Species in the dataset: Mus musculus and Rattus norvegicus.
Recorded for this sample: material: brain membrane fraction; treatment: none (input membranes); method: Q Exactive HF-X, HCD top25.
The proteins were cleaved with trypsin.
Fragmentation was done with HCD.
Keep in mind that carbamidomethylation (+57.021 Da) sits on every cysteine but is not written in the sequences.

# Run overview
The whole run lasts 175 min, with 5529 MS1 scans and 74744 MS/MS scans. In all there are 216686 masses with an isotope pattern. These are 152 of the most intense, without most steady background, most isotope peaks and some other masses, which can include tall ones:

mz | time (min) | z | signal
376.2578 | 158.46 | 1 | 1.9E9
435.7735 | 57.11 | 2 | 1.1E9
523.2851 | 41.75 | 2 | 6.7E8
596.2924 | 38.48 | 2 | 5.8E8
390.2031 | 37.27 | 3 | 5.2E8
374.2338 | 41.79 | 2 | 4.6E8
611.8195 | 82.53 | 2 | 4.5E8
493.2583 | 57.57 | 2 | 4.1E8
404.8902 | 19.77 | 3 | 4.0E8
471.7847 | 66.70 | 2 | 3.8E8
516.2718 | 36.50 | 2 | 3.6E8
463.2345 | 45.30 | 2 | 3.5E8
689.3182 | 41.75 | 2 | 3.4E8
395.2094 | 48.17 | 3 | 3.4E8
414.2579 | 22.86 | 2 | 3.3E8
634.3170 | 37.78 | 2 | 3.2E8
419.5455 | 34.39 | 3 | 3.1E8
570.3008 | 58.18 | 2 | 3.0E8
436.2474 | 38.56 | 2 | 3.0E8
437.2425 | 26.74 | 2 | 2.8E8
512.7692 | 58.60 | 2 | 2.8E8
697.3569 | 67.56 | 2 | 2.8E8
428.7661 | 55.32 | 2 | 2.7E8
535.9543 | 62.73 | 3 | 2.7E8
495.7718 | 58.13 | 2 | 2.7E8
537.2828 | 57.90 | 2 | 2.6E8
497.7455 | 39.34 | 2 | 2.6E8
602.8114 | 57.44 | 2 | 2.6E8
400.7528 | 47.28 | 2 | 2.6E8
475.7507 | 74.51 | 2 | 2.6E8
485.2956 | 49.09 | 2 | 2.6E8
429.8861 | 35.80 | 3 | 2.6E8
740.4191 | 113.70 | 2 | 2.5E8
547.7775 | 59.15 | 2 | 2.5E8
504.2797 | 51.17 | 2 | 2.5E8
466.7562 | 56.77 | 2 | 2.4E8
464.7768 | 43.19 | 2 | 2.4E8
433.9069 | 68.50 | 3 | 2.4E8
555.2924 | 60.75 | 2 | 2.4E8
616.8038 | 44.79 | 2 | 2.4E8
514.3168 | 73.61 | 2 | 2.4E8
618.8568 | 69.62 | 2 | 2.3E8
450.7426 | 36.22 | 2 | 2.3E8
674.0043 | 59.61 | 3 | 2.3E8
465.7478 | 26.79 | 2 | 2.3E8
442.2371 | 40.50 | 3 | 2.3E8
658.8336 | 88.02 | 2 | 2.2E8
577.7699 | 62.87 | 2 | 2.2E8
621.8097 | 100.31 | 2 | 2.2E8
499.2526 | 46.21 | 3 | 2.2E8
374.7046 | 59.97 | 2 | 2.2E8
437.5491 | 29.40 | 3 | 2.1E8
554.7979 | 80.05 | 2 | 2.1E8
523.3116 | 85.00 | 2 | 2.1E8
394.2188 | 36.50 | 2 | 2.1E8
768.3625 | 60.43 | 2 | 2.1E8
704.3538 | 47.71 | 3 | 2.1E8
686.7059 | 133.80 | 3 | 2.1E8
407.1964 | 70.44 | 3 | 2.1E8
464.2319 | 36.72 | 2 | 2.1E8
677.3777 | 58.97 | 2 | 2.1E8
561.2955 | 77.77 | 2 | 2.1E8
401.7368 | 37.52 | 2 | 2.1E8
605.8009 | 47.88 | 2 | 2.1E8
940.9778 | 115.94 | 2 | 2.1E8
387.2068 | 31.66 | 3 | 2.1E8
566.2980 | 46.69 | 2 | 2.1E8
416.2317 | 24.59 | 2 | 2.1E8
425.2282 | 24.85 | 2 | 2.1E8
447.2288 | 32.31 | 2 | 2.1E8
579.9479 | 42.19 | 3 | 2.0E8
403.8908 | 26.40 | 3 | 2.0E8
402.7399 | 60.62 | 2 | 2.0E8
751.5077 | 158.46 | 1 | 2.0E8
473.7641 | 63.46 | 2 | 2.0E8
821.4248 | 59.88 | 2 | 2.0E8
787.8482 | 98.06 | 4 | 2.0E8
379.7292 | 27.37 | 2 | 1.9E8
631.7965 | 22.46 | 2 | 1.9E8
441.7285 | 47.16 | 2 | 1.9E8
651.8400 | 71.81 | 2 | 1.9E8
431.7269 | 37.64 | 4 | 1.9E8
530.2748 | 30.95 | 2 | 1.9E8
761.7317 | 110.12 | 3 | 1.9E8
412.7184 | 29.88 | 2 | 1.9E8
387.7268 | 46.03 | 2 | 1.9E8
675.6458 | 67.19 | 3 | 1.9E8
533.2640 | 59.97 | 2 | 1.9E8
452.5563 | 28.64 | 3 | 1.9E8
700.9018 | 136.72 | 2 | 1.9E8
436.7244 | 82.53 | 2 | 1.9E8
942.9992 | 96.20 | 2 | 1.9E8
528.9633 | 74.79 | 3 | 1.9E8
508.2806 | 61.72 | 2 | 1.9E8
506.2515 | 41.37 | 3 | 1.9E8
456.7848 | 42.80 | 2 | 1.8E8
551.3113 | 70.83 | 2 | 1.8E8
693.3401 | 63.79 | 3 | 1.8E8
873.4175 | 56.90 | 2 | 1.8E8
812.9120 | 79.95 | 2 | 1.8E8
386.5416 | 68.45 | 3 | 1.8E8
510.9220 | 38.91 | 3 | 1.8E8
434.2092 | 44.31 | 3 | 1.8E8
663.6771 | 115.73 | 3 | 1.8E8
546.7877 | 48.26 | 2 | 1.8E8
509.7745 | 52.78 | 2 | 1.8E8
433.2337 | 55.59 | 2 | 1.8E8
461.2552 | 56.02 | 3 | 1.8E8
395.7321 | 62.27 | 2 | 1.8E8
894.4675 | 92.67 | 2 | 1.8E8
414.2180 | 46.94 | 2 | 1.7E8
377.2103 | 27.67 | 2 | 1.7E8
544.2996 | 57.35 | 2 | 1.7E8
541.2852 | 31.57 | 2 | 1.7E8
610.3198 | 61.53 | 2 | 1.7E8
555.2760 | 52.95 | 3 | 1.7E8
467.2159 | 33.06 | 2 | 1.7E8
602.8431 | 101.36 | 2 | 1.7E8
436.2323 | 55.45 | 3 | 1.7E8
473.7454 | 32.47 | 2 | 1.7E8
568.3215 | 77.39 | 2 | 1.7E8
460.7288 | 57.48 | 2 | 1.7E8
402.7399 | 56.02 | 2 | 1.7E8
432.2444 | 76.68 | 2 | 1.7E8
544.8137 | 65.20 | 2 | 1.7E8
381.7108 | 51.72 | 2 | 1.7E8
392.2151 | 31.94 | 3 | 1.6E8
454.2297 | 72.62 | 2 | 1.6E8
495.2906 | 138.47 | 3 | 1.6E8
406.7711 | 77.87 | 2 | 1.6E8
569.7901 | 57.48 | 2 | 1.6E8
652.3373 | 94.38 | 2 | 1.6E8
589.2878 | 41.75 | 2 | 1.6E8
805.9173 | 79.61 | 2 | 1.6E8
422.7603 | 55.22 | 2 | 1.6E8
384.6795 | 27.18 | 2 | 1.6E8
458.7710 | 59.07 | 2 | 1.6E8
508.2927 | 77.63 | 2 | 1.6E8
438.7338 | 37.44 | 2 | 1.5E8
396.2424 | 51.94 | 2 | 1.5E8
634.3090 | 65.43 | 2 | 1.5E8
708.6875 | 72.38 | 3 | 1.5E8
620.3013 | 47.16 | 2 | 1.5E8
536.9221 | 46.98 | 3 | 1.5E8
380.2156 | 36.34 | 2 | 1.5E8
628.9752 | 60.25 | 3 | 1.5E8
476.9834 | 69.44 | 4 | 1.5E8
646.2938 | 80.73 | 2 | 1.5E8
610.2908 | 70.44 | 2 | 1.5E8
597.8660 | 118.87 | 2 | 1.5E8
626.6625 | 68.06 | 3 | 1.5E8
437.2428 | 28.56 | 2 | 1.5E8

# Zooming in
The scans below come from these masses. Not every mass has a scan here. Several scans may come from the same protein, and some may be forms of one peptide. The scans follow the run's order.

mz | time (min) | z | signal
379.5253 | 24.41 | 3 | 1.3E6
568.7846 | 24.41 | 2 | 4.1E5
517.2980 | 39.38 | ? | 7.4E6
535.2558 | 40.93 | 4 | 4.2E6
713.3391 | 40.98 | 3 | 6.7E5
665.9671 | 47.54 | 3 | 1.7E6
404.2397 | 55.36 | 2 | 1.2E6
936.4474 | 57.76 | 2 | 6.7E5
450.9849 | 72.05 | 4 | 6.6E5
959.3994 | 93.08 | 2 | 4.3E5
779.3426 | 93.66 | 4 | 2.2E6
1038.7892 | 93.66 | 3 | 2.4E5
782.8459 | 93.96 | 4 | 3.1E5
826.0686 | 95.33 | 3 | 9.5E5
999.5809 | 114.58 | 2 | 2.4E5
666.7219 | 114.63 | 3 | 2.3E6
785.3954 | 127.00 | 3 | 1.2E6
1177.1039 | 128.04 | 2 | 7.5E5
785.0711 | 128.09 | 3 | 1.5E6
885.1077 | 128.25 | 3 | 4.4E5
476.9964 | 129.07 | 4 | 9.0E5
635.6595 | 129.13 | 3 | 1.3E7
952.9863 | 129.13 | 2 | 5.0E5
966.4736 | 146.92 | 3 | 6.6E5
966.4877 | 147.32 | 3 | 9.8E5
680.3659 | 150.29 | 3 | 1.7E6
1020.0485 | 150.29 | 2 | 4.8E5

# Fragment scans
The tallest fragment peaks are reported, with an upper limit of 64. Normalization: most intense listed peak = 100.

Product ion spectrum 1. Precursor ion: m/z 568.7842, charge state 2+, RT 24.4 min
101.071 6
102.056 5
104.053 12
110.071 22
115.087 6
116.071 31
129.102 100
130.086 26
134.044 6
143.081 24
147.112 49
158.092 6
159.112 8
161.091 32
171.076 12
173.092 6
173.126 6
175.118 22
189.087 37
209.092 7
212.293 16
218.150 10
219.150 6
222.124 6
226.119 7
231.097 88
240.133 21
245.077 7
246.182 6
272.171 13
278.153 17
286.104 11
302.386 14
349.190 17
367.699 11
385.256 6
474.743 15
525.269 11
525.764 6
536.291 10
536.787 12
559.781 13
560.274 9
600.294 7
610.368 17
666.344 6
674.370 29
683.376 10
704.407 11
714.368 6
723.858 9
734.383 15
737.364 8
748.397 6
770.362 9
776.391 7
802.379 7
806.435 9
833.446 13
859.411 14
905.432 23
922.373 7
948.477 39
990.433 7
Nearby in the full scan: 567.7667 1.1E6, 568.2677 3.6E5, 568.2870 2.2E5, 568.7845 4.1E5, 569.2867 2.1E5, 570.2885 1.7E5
What each peak is:
147.11  y1 +K
278.15  y2 +M
349.19  y3 +A
704.41  y6 +NKI
833.45  y7 +E
948.48  y8 +D
474.74  y8++
525.27  y9++ +T
189.09  b2 +ST
859.41  b8
129.10  y1-H2O
130.09  y1-NH3
171.08  b2-H2O
286.10  b3-H2O
770.36  b7-H2O
161.09  a2
559.78  p-H2O++
560.27  p-NH3++
102.06  imm E
104.05  imm M
525.76  y9++ 13C
Candidates, best first:
1) STDENKIAMK | 99%
Source protein: Plakophilin-4 (Pkp4, Q68FH0)

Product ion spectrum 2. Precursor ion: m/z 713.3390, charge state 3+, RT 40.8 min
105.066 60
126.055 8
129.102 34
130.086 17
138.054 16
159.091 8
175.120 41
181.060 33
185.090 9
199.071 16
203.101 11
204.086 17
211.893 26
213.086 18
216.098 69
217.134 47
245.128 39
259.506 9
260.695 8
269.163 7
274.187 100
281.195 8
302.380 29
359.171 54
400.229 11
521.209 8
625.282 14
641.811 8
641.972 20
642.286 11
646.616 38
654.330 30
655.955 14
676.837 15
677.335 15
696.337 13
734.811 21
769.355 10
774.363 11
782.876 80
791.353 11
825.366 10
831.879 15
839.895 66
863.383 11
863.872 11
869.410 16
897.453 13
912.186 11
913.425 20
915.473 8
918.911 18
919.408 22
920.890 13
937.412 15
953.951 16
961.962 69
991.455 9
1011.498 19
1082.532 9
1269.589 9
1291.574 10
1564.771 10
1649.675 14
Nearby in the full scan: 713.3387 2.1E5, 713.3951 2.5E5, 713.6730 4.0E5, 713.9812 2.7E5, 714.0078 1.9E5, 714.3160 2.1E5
What each peak is:
175.12  y1 +R
274.19  y2 +V
654.33  y5 +HQD
769.36  y6 +N[Deamidated]
897.45  y7 +K
1011.50  y8 +N
1082.53  y9 +A
676.84  y12++ +AAQ
782.88  y14++ +PD
839.90  y15++ +N
913.43  y16++ +F
961.96  y17++ +P
216.10  b2 +SQ
774.36  y14-NH3++
199.07  b2-NH3
185.09  int. PD-CO
213.09  int. PD
217.13  int. PF-CO
245.13  int. PF
359.17  int. PFN
642.29  int. PFNPDA
677.34  y12++ 13C
Candidates, best first:
1) SQPFNPDAAQANKN[Deamidated]HQDVR | 98%
Source protein: Rap guanine nucleotide exchange factor 4 (Rapgef4, Q9EQZ6)

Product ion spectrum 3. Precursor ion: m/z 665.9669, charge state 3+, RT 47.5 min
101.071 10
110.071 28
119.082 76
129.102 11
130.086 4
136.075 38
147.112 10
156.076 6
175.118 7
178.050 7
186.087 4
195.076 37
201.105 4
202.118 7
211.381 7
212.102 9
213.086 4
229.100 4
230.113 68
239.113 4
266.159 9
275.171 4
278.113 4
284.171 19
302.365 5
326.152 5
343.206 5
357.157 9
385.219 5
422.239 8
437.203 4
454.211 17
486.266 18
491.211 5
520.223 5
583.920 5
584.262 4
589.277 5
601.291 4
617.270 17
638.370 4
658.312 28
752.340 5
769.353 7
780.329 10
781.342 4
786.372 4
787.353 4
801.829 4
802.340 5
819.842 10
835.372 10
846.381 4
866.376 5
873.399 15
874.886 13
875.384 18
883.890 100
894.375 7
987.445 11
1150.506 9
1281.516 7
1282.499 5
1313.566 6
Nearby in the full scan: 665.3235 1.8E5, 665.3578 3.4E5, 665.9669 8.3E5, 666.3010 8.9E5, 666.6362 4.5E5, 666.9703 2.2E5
What each peak is:
147.11  y1 +K
284.17  y2 +H
385.22  y3 +T
486.27  y4 +T
601.29  y5 +D
658.31  y6 +G
786.37  y7 +Q
873.40  y8 +S
437.20  y8++
987.45  y9 +N
1150.51  y10 +Y
1313.57  y11 +Y
835.37  y14++ +PMQ
883.89  y15++ +P
230.11  b2 +TQ
846.38  b7
129.10  y1-H2O
130.09  y1-NH3
266.16  y2-H2O
584.26  y5-NH3
769.35  y7-NH3
874.89  y15-H2O++
875.38  y15-NH3++
212.10  b2-H2O
213.09  b2-NH3
202.12  a2
186.09  int. QG
201.11  int. PM-CO
229.10  int. PM
239.11  int. TH
278.11  int. YN
326.15  int. PPM
357.16  int. PMQ
454.21  int. QPPM
520.22  int. PMQY
617.27  int. PPMQY
780.33  int. PPMQYY
101.07  imm Q
110.07  imm H
136.08  imm Y
781.34  int. PPMQYY 13C
Candidates, best first:
1) TQPPMQYYNSQGDTTHK | 99%
Source protein: Plakophilin-4 (Pkp4, Q68FH0)

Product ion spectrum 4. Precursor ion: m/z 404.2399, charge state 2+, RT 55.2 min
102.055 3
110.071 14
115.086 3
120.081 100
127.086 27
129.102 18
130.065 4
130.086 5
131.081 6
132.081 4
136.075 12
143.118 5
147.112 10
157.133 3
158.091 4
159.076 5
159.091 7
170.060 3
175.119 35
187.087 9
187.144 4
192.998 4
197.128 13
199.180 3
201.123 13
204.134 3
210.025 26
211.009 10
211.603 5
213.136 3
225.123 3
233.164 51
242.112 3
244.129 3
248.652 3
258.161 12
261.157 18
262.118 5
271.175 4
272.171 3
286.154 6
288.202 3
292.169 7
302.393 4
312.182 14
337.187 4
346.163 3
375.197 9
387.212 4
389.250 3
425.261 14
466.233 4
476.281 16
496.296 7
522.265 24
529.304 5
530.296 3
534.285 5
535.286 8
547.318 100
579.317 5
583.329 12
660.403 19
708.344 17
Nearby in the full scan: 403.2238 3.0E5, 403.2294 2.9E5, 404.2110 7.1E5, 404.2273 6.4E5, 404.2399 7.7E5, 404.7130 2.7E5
What each peak is:
147.11  y1 +K
660.40  y6
261.16  b2 +FI
389.25  b3 +K
476.28  b4 +S
547.32  b5 +A
129.10  y1-H2O
130.09  y1-NH3
244.13  y2-NH3
529.30  b5-H2O
530.30  b5-NH3
233.16  a2
131.08  int. SA-CO
159.08  int. SA
120.08  imm F
Candidates, best first:
1) FIKSANK | 95%
Source protein: N-acetyllactosaminide alpha-1,3-galactosyltransferase-like 1 (Ggta1l1, G3V9Q9, Rattus norvegicus)

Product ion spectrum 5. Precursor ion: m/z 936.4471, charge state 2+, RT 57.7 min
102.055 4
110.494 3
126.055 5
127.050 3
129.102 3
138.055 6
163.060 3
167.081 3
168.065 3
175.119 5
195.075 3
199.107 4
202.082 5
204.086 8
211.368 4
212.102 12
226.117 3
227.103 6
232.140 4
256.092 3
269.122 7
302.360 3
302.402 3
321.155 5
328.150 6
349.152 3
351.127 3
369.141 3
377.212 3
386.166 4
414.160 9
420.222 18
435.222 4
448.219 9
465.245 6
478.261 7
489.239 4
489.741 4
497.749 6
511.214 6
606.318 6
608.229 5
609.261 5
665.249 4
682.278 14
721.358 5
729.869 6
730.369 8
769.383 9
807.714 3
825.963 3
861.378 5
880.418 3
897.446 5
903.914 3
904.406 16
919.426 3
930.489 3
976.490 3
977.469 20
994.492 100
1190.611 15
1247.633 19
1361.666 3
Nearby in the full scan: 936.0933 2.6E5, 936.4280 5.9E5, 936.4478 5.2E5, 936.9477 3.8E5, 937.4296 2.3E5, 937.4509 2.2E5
What each peak is:
175.12  y1 +R
377.21  y3 +TT
478.26  y4 +T
606.32  y5 +Q
769.38  y6 +Y
897.45  y7 +Q
994.49  y8 +P
497.75  y8++
1190.61  y10 +PV
1247.63  y11 +G
1361.67  y12 +N
729.87  y13++ +P
414.16  b4
511.21  b5 +P
682.28  b7 +NG
880.42  y7-NH3
976.49  y8-H2O
977.47  y8-NH3
489.24  y8-NH3++
721.36  y13-NH3++
195.08  b2-H2O
608.23  b6-NH3
665.25  b7-NH3
861.38  b9-NH3
386.17  a4
202.08  int. SN
212.10  int. NP
226.12  int. PQ
269.12  int. PNG
465.25  int. PNGPV
489.74  y8-NH3++ 13C
730.37  y13++ 13C
Candidates, best first:
1) [Gln->pyro-Glu]-QTSNPNGPVPQYQTTTR | 99%
Source protein: Plakophilin-4 (Pkp4, Q68FH0)

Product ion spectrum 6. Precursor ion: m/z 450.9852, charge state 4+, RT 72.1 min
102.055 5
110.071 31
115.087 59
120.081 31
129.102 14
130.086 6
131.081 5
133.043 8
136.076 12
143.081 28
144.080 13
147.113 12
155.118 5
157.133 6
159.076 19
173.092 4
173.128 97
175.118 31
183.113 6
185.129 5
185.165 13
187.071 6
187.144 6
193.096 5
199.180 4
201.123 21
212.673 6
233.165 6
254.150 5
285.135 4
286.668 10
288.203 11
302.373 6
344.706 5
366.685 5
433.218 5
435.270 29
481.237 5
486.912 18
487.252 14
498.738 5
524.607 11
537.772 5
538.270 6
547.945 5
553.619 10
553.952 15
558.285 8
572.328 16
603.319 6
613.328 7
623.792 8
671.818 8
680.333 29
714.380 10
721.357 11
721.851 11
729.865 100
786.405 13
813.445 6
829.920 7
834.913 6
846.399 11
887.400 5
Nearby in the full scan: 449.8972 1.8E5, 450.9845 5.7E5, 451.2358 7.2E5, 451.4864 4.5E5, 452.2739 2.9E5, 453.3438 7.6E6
What each peak is:
175.12  y1 +R
288.20  y2 +L
435.27  y3 +F
572.33  y4 +H
286.67  y4++
366.69  y5++ +C
846.40  y6 +N
623.79  y9++ +RED
680.33  y10++ +L
729.87  y11++ +V
486.91  y11+++
786.41  y12++ +I
524.61  y12+++
829.92  y13++ +S
553.62  y13+++
433.22  y14++++ +A
143.08  b2 +AA
671.82  y10-NH3++
721.36  y11-NH3++
115.09  a2
131.08  int. AS-CO
159.08  int. AS
173.13  int. SI-CO
183.11  int. SI-H2O
201.12  int. SI
285.14  int. HF
102.06  imm E
110.07  imm H
120.08  imm F
133.04  imm C(cam)
487.25  y11+++ 13C
553.95  y13+++ 13C
721.85  y11-NH3++ 13C
Candidates, best first:
1) AASIVLREDNCHFLR | 99%
Source protein: Rap guanine nucleotide exchange factor 4 (Rapgef4, Q9EQZ6)

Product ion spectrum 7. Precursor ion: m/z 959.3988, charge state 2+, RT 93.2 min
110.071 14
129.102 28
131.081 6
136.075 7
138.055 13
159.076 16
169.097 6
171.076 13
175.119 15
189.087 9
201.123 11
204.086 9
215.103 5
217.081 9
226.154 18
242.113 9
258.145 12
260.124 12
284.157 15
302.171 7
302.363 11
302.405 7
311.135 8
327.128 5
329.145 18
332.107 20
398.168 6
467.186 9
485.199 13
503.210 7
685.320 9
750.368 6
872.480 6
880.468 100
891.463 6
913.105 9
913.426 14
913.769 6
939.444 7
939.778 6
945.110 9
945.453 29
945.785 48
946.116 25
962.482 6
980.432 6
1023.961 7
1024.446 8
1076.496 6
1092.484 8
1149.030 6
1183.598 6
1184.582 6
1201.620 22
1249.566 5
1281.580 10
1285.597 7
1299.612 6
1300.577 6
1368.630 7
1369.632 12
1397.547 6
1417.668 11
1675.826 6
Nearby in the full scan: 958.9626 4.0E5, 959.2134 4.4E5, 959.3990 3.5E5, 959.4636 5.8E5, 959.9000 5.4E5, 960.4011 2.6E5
What each peak is: -
Candidates, best first: no confident match

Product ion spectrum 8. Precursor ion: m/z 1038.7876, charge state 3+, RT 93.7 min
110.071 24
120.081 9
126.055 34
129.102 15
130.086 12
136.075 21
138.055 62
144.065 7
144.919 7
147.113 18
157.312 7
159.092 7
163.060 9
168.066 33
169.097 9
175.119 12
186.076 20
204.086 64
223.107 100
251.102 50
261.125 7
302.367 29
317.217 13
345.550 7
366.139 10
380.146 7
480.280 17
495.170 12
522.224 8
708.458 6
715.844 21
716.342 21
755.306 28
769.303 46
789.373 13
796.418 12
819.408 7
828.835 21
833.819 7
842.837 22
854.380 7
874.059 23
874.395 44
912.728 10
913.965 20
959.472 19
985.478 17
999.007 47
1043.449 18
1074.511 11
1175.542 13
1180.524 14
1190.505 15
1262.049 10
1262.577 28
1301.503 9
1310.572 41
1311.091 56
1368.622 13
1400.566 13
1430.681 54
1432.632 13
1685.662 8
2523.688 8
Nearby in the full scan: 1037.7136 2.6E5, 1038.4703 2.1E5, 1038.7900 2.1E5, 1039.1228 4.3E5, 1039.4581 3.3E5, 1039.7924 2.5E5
What each peak is:
147.11  y1 +K
317.22  y3 +GL
480.28  y4 +Y
796.42  y7 +STQ
959.47  y8 +Y
1074.51  y9 +D
1175.54  y10 +T
1262.58  y11 +S
1430.68  y13 +PA
715.84  y13++
789.37  y14++ +F
985.48  y17++ +RVH
1180.52  y20++ +CDD
1262.05  y21++ +Y
1310.57  y22++ +P
1432.63  y24++ +ED
251.10  b2 +SY
380.15  b3 +E
495.17  b4 +D
1400.57  b11
769.30  b12++ +H
842.84  b13++ +F
129.10  y1-H2O
130.09  y1-NH3
833.82  b13-H2O++
223.11  a2
169.10  int. PA
261.13  int. PY
110.07  imm H
120.08  imm F
136.08  imm Y
716.34  y13++ 13C
1311.09  y22++ 13C
Candidates, best first:
1) SYEDPYCDDRVHFPASTDYSTQYGLK | 99%
Source protein: Plakophilin-4 (Pkp4, Q68FH0)

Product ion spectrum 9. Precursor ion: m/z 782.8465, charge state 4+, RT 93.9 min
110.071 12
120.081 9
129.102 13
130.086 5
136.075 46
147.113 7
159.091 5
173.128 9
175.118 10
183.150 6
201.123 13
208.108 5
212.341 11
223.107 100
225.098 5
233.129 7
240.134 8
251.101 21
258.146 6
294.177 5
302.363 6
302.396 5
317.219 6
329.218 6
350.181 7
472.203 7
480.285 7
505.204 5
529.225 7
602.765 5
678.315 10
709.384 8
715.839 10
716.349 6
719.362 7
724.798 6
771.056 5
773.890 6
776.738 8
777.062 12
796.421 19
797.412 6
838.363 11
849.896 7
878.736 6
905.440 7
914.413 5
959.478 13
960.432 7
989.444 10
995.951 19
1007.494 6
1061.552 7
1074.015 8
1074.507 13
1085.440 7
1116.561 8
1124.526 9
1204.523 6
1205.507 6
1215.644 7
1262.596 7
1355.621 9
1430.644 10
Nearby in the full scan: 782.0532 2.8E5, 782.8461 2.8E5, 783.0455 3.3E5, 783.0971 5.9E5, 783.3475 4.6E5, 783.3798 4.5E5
What each peak is: -
Candidates, best first: not identified

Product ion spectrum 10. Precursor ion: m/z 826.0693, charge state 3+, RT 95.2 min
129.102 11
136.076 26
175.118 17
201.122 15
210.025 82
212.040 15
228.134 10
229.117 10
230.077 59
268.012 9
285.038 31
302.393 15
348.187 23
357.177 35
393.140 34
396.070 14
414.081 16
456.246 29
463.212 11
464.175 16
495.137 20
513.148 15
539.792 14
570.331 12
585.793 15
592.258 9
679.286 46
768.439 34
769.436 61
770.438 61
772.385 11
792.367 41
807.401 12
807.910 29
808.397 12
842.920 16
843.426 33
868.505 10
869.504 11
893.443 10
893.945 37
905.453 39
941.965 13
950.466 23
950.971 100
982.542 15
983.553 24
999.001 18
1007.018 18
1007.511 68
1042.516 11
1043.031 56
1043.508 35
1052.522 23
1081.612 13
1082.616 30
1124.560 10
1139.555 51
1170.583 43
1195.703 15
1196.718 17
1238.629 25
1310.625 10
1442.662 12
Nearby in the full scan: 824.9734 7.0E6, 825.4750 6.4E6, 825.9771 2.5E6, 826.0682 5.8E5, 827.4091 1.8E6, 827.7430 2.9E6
What each peak is:
175.12  y1 +R
772.39  y12++
807.91  y13++ +A
843.43  y14++ +A
893.95  y15++ +T
950.97  y16++ +N
1007.51  y17++ +L
1043.03  y18++ +A
1124.56  y19++ +Y
941.97  y16-H2O++
999.00  y17-NH3++
136.08  imm Y
Candidates, best first:
1) NNYALNTAATYAEPYRPVQ[Deamidated]YR | 25%
2) NN[Deamidated]YALNTAATYAEPYRPVQYR | 25%
3) N[Deamidated]NYALNTAATYAEPYRPVQYR | 10%
The peaks do not settle the modification site.
Source protein: Plakophilin-4 (Pkp4, Q68FH0), if the peptide is right

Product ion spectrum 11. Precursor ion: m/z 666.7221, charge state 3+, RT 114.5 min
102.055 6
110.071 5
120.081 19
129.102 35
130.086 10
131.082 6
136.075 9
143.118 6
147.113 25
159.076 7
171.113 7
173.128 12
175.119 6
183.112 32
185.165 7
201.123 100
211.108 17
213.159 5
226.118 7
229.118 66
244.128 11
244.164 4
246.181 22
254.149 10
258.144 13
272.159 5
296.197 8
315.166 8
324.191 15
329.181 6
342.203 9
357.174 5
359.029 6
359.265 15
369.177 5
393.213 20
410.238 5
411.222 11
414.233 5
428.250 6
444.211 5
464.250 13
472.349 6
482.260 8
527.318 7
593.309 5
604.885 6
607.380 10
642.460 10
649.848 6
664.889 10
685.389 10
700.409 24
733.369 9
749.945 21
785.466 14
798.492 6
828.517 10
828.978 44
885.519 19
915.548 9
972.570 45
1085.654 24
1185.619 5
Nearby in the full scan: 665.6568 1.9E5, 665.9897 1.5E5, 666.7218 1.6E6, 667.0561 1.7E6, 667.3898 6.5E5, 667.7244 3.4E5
What each peak is:
147.11  y1 +K
246.18  y2 +V
359.27  y3 +I
472.35  y4 +I
642.46  y6 +GL
828.52  y8 +GE
915.55  y9 +S
972.57  y10 +G
1085.65  y11 +L
607.38  y12++ +K
664.89  y13++ +D
700.41  y14++ +A
749.95  y15++ +V
785.47  y16++ +A
828.98  y17++ +S
885.52  y18++ +I
229.12  b2 +EV
342.20  b3 +I
129.10  y1-H2O
130.09  y1-NH3
211.11  b2-H2O
324.19  b3-H2O
411.22  b4-H2O
482.26  b5-H2O
102.06  a1
201.12  a2
131.08  int. SA-CO
143.12  int. AV-CO
159.08  int. SA
171.11  int. AV
185.17  int. VI-CO
213.16  int. VI
244.13  int. DK
254.15  int. ISA-H2O
258.14  int. SAV
272.16  int. ISA
315.17  int. ADK
329.18  int. SAVA
357.17  int. AVAD
414.23  int. VADK
428.25  int. ADKL
Candidates, best first:
1) EVISAVADKLGSGEGLIIVK | 99%
Source protein: Rap guanine nucleotide exchange factor 4 (Rapgef4, Q9EQZ6)

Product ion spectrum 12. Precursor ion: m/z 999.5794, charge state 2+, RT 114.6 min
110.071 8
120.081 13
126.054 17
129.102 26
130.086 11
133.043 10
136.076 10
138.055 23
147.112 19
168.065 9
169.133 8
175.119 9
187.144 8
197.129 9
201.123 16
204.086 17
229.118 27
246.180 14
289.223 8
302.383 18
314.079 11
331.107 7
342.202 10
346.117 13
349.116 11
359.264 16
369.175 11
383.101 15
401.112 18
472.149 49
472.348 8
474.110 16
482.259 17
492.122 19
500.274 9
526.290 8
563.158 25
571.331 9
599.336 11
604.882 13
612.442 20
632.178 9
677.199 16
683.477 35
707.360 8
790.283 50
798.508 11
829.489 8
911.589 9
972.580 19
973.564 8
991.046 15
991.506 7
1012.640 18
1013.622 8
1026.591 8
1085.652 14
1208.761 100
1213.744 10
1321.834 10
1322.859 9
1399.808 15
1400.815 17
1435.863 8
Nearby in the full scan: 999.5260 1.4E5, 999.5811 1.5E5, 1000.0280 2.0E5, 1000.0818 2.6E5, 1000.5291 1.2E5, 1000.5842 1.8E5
Same neutral mass as scan 11, in a different charge state and at about the same time. The peaks in common include that scan's b2, b3, y1, y2, y3, y4, y10 and y11.
What each peak is:
147.11  y1 +K
246.18  y2 +V
359.26  y3 +I
472.35  y4 +I
972.58  y10
1085.65  y11 +L
1213.74  y12 +K
1399.81  y14 +AD
229.12  b2 +EV
342.20  b3 +I
500.27  b5 +SA
599.34  b6 +V
1026.59  b10
707.36  b15++
129.10  y1-H2O
130.09  y1-NH3
482.26  b5-H2O
201.12  a2
991.05  p-NH3++
1400.82  y14 13C
Candidates, best first:
1) EVISAVADKLGSGEGLIIVK | 99%
Source protein: Rap guanine nucleotide exchange factor 4 (Rapgef4, Q9EQZ6)

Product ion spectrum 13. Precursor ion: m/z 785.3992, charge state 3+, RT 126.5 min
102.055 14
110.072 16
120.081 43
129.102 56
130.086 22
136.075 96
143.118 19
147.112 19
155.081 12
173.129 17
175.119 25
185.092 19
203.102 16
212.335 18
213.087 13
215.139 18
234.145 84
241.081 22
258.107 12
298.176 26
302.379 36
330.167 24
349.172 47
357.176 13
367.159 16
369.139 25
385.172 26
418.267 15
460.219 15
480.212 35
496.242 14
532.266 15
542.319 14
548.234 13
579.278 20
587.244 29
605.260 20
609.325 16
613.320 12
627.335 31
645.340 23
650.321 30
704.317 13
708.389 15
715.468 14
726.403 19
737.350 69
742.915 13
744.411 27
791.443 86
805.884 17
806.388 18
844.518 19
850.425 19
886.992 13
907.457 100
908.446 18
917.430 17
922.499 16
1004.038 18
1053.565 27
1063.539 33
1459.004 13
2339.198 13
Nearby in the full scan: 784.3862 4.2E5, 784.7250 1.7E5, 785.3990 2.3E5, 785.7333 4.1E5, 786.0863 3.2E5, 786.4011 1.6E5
What each peak is:
147.11  y1 +K
234.15  y2 +S
349.17  y3 +N[Deamidated]
480.21  y4 +M
579.28  y5 +V
650.32  y6 +A
737.35  y7 +S
850.43  y8 +I
907.46  y9 +G
1063.54  y11 +GV
805.88  y16++
203.10  b2 +TT
532.27  b5 +LTD
645.34  b6 +L
744.41  b7 +V
129.10  y1-H2O
130.09  y1-NH3
185.09  b2-H2O
298.18  b3-H2O
627.34  b6-H2O
726.40  b7-H2O
155.08  int. PG
215.14  int. TL
330.17  int. LTD
385.17  int. PGTE
548.23  int. PGTEY
605.26  int. PGTEYG
102.06  imm E
136.08  imm Y
806.39  y16++ 13C
908.45  y9 13C
Candidates, best first:
1) TTLTDLVPGTEYGVGISAVMN[Deamidated]SK | 99%
Source protein: Tenascin-R (Tnr, Q8BYI9)

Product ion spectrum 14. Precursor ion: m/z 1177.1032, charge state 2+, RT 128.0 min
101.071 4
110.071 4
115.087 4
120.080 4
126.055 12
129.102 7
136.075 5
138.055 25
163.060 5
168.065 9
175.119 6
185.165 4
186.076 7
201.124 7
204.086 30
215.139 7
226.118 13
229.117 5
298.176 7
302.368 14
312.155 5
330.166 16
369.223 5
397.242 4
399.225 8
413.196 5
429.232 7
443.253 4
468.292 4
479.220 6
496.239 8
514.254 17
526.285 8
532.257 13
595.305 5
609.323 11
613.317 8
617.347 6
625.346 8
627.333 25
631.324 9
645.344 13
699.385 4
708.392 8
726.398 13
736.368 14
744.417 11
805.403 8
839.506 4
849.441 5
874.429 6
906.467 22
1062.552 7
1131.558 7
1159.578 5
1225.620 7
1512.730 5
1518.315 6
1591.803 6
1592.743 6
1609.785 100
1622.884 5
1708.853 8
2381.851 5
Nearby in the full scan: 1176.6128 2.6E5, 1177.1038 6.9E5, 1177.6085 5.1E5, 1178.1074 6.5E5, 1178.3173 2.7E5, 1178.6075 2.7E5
Compared with scan 13, the neutral mass is about 0.98 Da lighter. Recurring here: scan 13's b5, b6 and b7. Shifted by that mass: that scan's y4 to 479.22, y7 to 736.37, y8 to 849.44, y9 to 906.47, y11 to 1062.55.
What each peak is:
479.22  y4
736.37  y7 +SAV
849.44  y8 +I
906.47  y9 +G
1062.55  y11 +GV
1225.62  y12 +Y
613.32  y12++
1512.73  y15 +GTE
1609.79  y16 +P
805.40  y16++
1708.85  y17 +V
532.26  b5
645.34  b6 +L
744.42  b7 +V
129.10  y1-H2O
330.17  y3-H2O
631.32  y6-H2O
1591.80  y16-H2O
1592.74  y16-NH3
298.18  b3-H2O
399.23  b4-H2O
514.25  b5-H2O
627.33  b6-H2O
726.40  b7-H2O
617.35  a6
201.12  int. IS
215.14  int. TL
229.12  int. DL
429.23  int. TDLV
443.25  int. LTDL
136.08  imm Y
Candidates, best first:
1) TTLTDLVPGTEYGVGISAVMNSK | 90%
Source protein: Tenascin-R (Tnr, Q8BYI9)

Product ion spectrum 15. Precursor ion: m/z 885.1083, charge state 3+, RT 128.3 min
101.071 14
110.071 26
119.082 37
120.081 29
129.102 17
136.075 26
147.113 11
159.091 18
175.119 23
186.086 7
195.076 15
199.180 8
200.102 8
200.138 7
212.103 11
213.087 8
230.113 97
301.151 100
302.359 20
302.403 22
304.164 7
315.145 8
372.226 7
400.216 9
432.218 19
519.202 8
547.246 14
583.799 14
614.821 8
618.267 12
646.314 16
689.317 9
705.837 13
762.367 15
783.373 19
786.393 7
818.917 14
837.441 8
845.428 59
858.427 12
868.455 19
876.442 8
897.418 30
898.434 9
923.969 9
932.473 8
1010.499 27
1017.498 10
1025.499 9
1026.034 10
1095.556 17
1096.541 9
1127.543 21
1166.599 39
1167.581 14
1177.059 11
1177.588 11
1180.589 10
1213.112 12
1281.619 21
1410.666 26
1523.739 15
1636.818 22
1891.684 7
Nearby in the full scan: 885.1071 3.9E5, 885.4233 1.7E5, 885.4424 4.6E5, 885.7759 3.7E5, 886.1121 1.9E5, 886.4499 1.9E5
What each peak is:
175.12  y1 +R
304.16  y2 +E
432.22  y3 +Q
547.25  y4 +D
646.31  y5 +V
783.37  y6 +H
897.42  y7 +N
1010.50  y8 +L
1166.60  y10 +GV
583.80  y10++
1281.62  y11 +D
1410.67  y12 +E
705.84  y12++
1523.74  y13 +L
762.37  y13++
1636.82  y14 +L
818.92  y14++
868.46  y15++ +V
932.47  y16++ +Q
1025.50  y17++ +W
1127.54  y19++ +GM[Oxidation]
1177.06  y20++ +V
230.11  b2 +TQ
301.15  b3 +A
400.22  b4 +V
1017.50  b9
315.15  y5-NH3++
923.97  y16-NH3++
1095.56  y19-CH4SO++
212.10  b2-H2O
213.09  b2-NH3
372.23  a4
200.10  int. QA
519.20  int. GM[Oxidation]WQ
101.07  imm Q
110.07  imm H
159.09  imm W
898.43  y7 13C
Candidates, best first:
1) TQAVGM[Oxidation]WQVLLEDGVLNHVDQER | 99%
Source protein: Rap guanine nucleotide exchange factor 4 (Rapgef4, Q9EQZ6)

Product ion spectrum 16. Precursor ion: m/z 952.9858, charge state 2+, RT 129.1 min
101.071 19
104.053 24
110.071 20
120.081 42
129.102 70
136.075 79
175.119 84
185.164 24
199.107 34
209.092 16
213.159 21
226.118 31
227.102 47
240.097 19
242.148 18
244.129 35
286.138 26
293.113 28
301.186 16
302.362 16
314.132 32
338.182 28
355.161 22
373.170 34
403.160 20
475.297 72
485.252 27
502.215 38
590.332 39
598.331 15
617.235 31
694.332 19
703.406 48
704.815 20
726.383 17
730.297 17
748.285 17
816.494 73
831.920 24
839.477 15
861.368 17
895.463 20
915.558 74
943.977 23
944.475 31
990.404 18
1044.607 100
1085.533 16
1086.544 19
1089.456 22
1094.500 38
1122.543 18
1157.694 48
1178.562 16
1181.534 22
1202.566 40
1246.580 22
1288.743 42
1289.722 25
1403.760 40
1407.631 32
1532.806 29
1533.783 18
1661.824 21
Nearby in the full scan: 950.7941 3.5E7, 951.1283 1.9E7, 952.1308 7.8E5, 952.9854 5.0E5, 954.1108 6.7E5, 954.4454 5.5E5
What each peak is:
175.12  y1 +R
475.30  y4 +ATK
590.33  y5 +D
703.41  y6 +L
816.49  y7 +L
915.56  y8 +V
1044.61  y9 +E
1157.69  y10 +L
1288.74  y11 +M
1403.76  y12 +D
1532.81  y13 +E
1661.82  y14 +E
895.46  y15++ +K
244.13  b2 +DK
373.17  b3 +E
502.22  b4 +E
617.24  b5 +D
748.29  b6 +M
861.37  b7 +L
990.40  b8 +E
1089.46  b9 +V
1202.57  b10 +L
226.12  b2-H2O
227.10  b2-NH3
355.16  b3-H2O
943.98  p-H2O++
944.48  p-NH3++
185.16  int. VL-CO
213.16  int. VL
301.19  int. ATK
104.05  imm M
Candidates, best first:
1) DKEEDMLEVLLDATKR | 99%
Source protein: Tenascin-R (Tnr, Q8BYI9)

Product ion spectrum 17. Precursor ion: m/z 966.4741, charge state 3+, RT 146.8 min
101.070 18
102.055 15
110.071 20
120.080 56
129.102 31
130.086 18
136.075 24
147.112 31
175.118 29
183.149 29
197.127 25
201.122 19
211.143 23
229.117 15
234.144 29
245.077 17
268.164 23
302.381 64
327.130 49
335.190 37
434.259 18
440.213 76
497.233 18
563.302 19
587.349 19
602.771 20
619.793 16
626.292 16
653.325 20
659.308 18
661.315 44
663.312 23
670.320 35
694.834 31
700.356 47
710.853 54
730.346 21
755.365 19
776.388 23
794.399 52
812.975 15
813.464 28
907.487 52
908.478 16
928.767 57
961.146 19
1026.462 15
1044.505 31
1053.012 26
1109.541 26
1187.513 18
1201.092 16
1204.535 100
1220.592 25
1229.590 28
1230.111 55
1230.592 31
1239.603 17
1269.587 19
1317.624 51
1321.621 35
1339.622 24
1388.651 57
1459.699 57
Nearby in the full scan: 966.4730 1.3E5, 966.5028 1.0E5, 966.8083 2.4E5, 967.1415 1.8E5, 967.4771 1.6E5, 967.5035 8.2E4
What each peak is:
147.11  y1 +K
234.14  y2 +S
335.19  y3 +T
434.26  y4 +V
563.30  y5 +E
700.36  y6 +H
1044.51  y9 +CAL
1204.54  y10 +C
602.77  y10++
1317.62  y11 +I
659.31  y11++
1388.65  y12 +A
694.83  y12++
1459.70  y13 +A
730.35  y13++
1201.09  y22++
1229.59  y23++ +G
928.77  y27+++
211.14  b2 +LP
268.16  b3 +G
440.21  b5 +GN[Deamidated]
497.23  b6 +G
794.40  b9 +PSI
907.49  b10 +L
1109.54  b12 +SD
1339.62  b14 +ET
129.10  y1-H2O
130.09  y1-NH3
1187.51  y10-NH3
663.31  b8-H2O
776.39  b9-H2O
1220.59  b13-H2O
1321.62  b14-H2O
183.15  a2
201.12  int. SI
229.12  int. EV
245.08  int. DE
327.13  int. PGGN[Deamidated]
102.06  imm E
110.07  imm H
908.48  b10 13C
1230.11  y23++ 13C
1230.59  y23++ 13C2
Candidates, best first:
1) LPGGN[Deamidated]GPSILSDETVAAICCALHEVTSK | 75%
2) PLGGN[Deamidated]GPSILSDETVAAICCALHEVTSK | 20%
The peaks leave doubt about the order of one residue pair.
Source protein: Plakophilin-4 (Pkp4, Q68FH0), if the peptide is right

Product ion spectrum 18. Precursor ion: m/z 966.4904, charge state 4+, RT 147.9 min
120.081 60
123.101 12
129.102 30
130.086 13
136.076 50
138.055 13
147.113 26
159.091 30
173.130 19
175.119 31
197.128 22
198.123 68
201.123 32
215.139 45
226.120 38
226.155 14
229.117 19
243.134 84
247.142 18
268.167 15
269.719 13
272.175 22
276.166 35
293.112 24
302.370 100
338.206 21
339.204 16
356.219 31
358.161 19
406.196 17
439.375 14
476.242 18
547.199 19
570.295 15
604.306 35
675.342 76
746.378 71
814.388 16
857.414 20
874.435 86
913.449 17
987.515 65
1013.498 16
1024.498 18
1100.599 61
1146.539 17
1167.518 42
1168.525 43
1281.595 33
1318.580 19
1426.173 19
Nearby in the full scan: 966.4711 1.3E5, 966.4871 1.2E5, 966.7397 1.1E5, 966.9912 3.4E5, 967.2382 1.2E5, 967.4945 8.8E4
What each peak is:
175.12  y1 +R
276.17  y2 +T
476.24  y4 +EA
604.31  y5 +Q
675.34  y6 +A
746.38  y7 +A
874.44  y8 +Q
987.52  y9 +L
1100.60  y10 +L
243.13  b2 +EL
356.22  b3 +I
857.41  y8-NH3
1146.54  y21-NH3++
338.21  b3-H2O
215.14  a2
173.13  int. LS-CO
201.12  int. LS
136.08  imm Y
159.09  imm W
Candidates, best first:
1) ELIVDAEDTWIRLEGLSENTDYTVLLQAAQEATR | 90%
Source protein: Tenascin-R (Tnr, Q8BYI9)

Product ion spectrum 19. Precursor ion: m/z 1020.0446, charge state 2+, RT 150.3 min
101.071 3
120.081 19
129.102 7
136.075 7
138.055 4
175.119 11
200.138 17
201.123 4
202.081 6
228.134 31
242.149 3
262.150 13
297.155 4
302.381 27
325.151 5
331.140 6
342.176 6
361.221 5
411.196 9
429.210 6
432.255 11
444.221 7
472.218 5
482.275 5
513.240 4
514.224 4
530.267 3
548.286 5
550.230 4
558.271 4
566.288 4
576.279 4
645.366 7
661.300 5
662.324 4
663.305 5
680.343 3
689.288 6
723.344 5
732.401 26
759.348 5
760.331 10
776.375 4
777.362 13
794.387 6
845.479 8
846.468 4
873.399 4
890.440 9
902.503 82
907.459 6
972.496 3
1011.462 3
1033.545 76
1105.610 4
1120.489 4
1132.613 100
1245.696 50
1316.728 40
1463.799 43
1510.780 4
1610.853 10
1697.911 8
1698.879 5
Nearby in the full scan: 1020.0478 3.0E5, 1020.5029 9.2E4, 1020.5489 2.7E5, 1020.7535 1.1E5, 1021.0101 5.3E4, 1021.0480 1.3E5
What each peak is:
175.12  y1 +R
262.15  y2 +S
361.22  y3 +V
432.26  y4 +A
645.37  y6 +NV
732.40  y7 +S
845.48  y8 +L
902.50  y9 +G
1033.55  y10 +M
1132.61  y11 +V
1245.70  y12 +I
1316.73  y13 +A
1463.80  y14 +F
1610.85  y15 +F
1697.91  y16 +S
228.13  b2 +NL
342.18  b3 +N
429.21  b4 +S
576.28  b5 +F
723.34  b6 +F
794.39  b7 +A
907.46  b8 +I
325.15  b3-NH3
411.20  b4-H2O
558.27  b5-H2O
776.38  b7-H2O
777.36  b7-NH3
890.44  b8-NH3
200.14  a2
548.29  a5
201.12  int. LS
202.08  int. NS
120.08  imm F
846.47  y8 13C
Candidates, best first:
1) NLNSFFAIVMGLSNVAVSR | 99%
Source protein: Rap guanine nucleotide exchange factor 4 (Rapgef4, Q9EQZ6)

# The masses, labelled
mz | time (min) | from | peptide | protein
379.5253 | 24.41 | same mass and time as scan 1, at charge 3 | STDENKIAMK | Pkp4
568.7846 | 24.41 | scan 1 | STDENKIAMK | Pkp4
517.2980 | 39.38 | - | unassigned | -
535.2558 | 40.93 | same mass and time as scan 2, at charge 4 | SQPFNPDAAQANKN[Deamidated]HQDVR | Rapgef4
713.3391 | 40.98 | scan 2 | SQPFNPDAAQANKN[Deamidated]HQDVR | Rapgef4
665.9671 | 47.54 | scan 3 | TQPPMQYYNSQGDTTHK | Pkp4
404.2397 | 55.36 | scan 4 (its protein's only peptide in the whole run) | FIKSANK | Ggta1l1 (rests on one peptide)
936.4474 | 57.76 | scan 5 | [Gln->pyro-Glu]-QTSNPNGPVPQYQTTTR | Pkp4
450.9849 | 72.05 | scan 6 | AASIVLREDNCHFLR | Rapgef4
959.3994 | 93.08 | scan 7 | unassigned | -
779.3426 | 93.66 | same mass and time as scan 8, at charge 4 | SYEDPYCDDRVHFPASTDYSTQYGLK | Pkp4
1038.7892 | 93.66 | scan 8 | SYEDPYCDDRVHFPASTDYSTQYGLK | Pkp4
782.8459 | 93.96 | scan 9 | unassigned | -
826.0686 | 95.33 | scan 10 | NNYALNTAATYAEPYRPVQ[Deamidated]YR (only a guess) | Pkp4, if the peptide is right
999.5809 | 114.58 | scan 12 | EVISAVADKLGSGEGLIIVK | Rapgef4
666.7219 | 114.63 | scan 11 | EVISAVADKLGSGEGLIIVK | Rapgef4
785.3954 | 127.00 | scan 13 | TTLTDLVPGTEYGVGISAVMN[Deamidated]SK | Tnr
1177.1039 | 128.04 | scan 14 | TTLTDLVPGTEYGVGISAVMNSK | Tnr
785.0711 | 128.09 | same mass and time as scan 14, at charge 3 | TTLTDLVPGTEYGVGISAVMNSK | Tnr
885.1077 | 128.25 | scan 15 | TQAVGM[Oxidation]WQVLLEDGVLNHVDQER | Rapgef4
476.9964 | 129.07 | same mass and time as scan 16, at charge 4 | DKEEDMLEVLLDATKR | Tnr
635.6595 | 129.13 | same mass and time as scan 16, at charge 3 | DKEEDMLEVLLDATKR | Tnr
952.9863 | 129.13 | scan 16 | DKEEDMLEVLLDATKR | Tnr
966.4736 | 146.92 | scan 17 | LPGGN[Deamidated]GPSILSDETVAAICCALHEVTSK (uncertain) | Pkp4, if the peptide is right
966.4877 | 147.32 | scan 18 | ELIVDAEDTWIRLEGLSENTDYTVLLQAAQEATR | Tnr
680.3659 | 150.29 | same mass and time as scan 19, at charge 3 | NLNSFFAIVMGLSNVAVSR | Rapgef4
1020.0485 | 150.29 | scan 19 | NLNSFFAIVMGLSNVAVSR | Rapgef4

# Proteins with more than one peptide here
- Scans 1, 3, 5 and 8: 4 peptides of Plakophilin-4 (Pkp4, Q68FH0). These scans cover residues 294-310, 601-610, 1064-1080 and 1136-1161 of its 1190 residues. Scans 10 and 17 may belong here too.
- Scans 2, 6, 11, 12, 15 and 19: 5 peptides of Rap guanine nucleotide exchange factor 4 (Rapgef4, Q9EQZ6). These scans cover residues 256-278, 433-447, 694-713, 859-877 and 966-984 of its 1011 residues.
- Scans 13, 14, 16 and 18: 3 peptides of Tenascin-R (Tnr, Q8BYI9). These scans cover residues 651-673, 812-827 and 1084-1117 of its 1358 residues.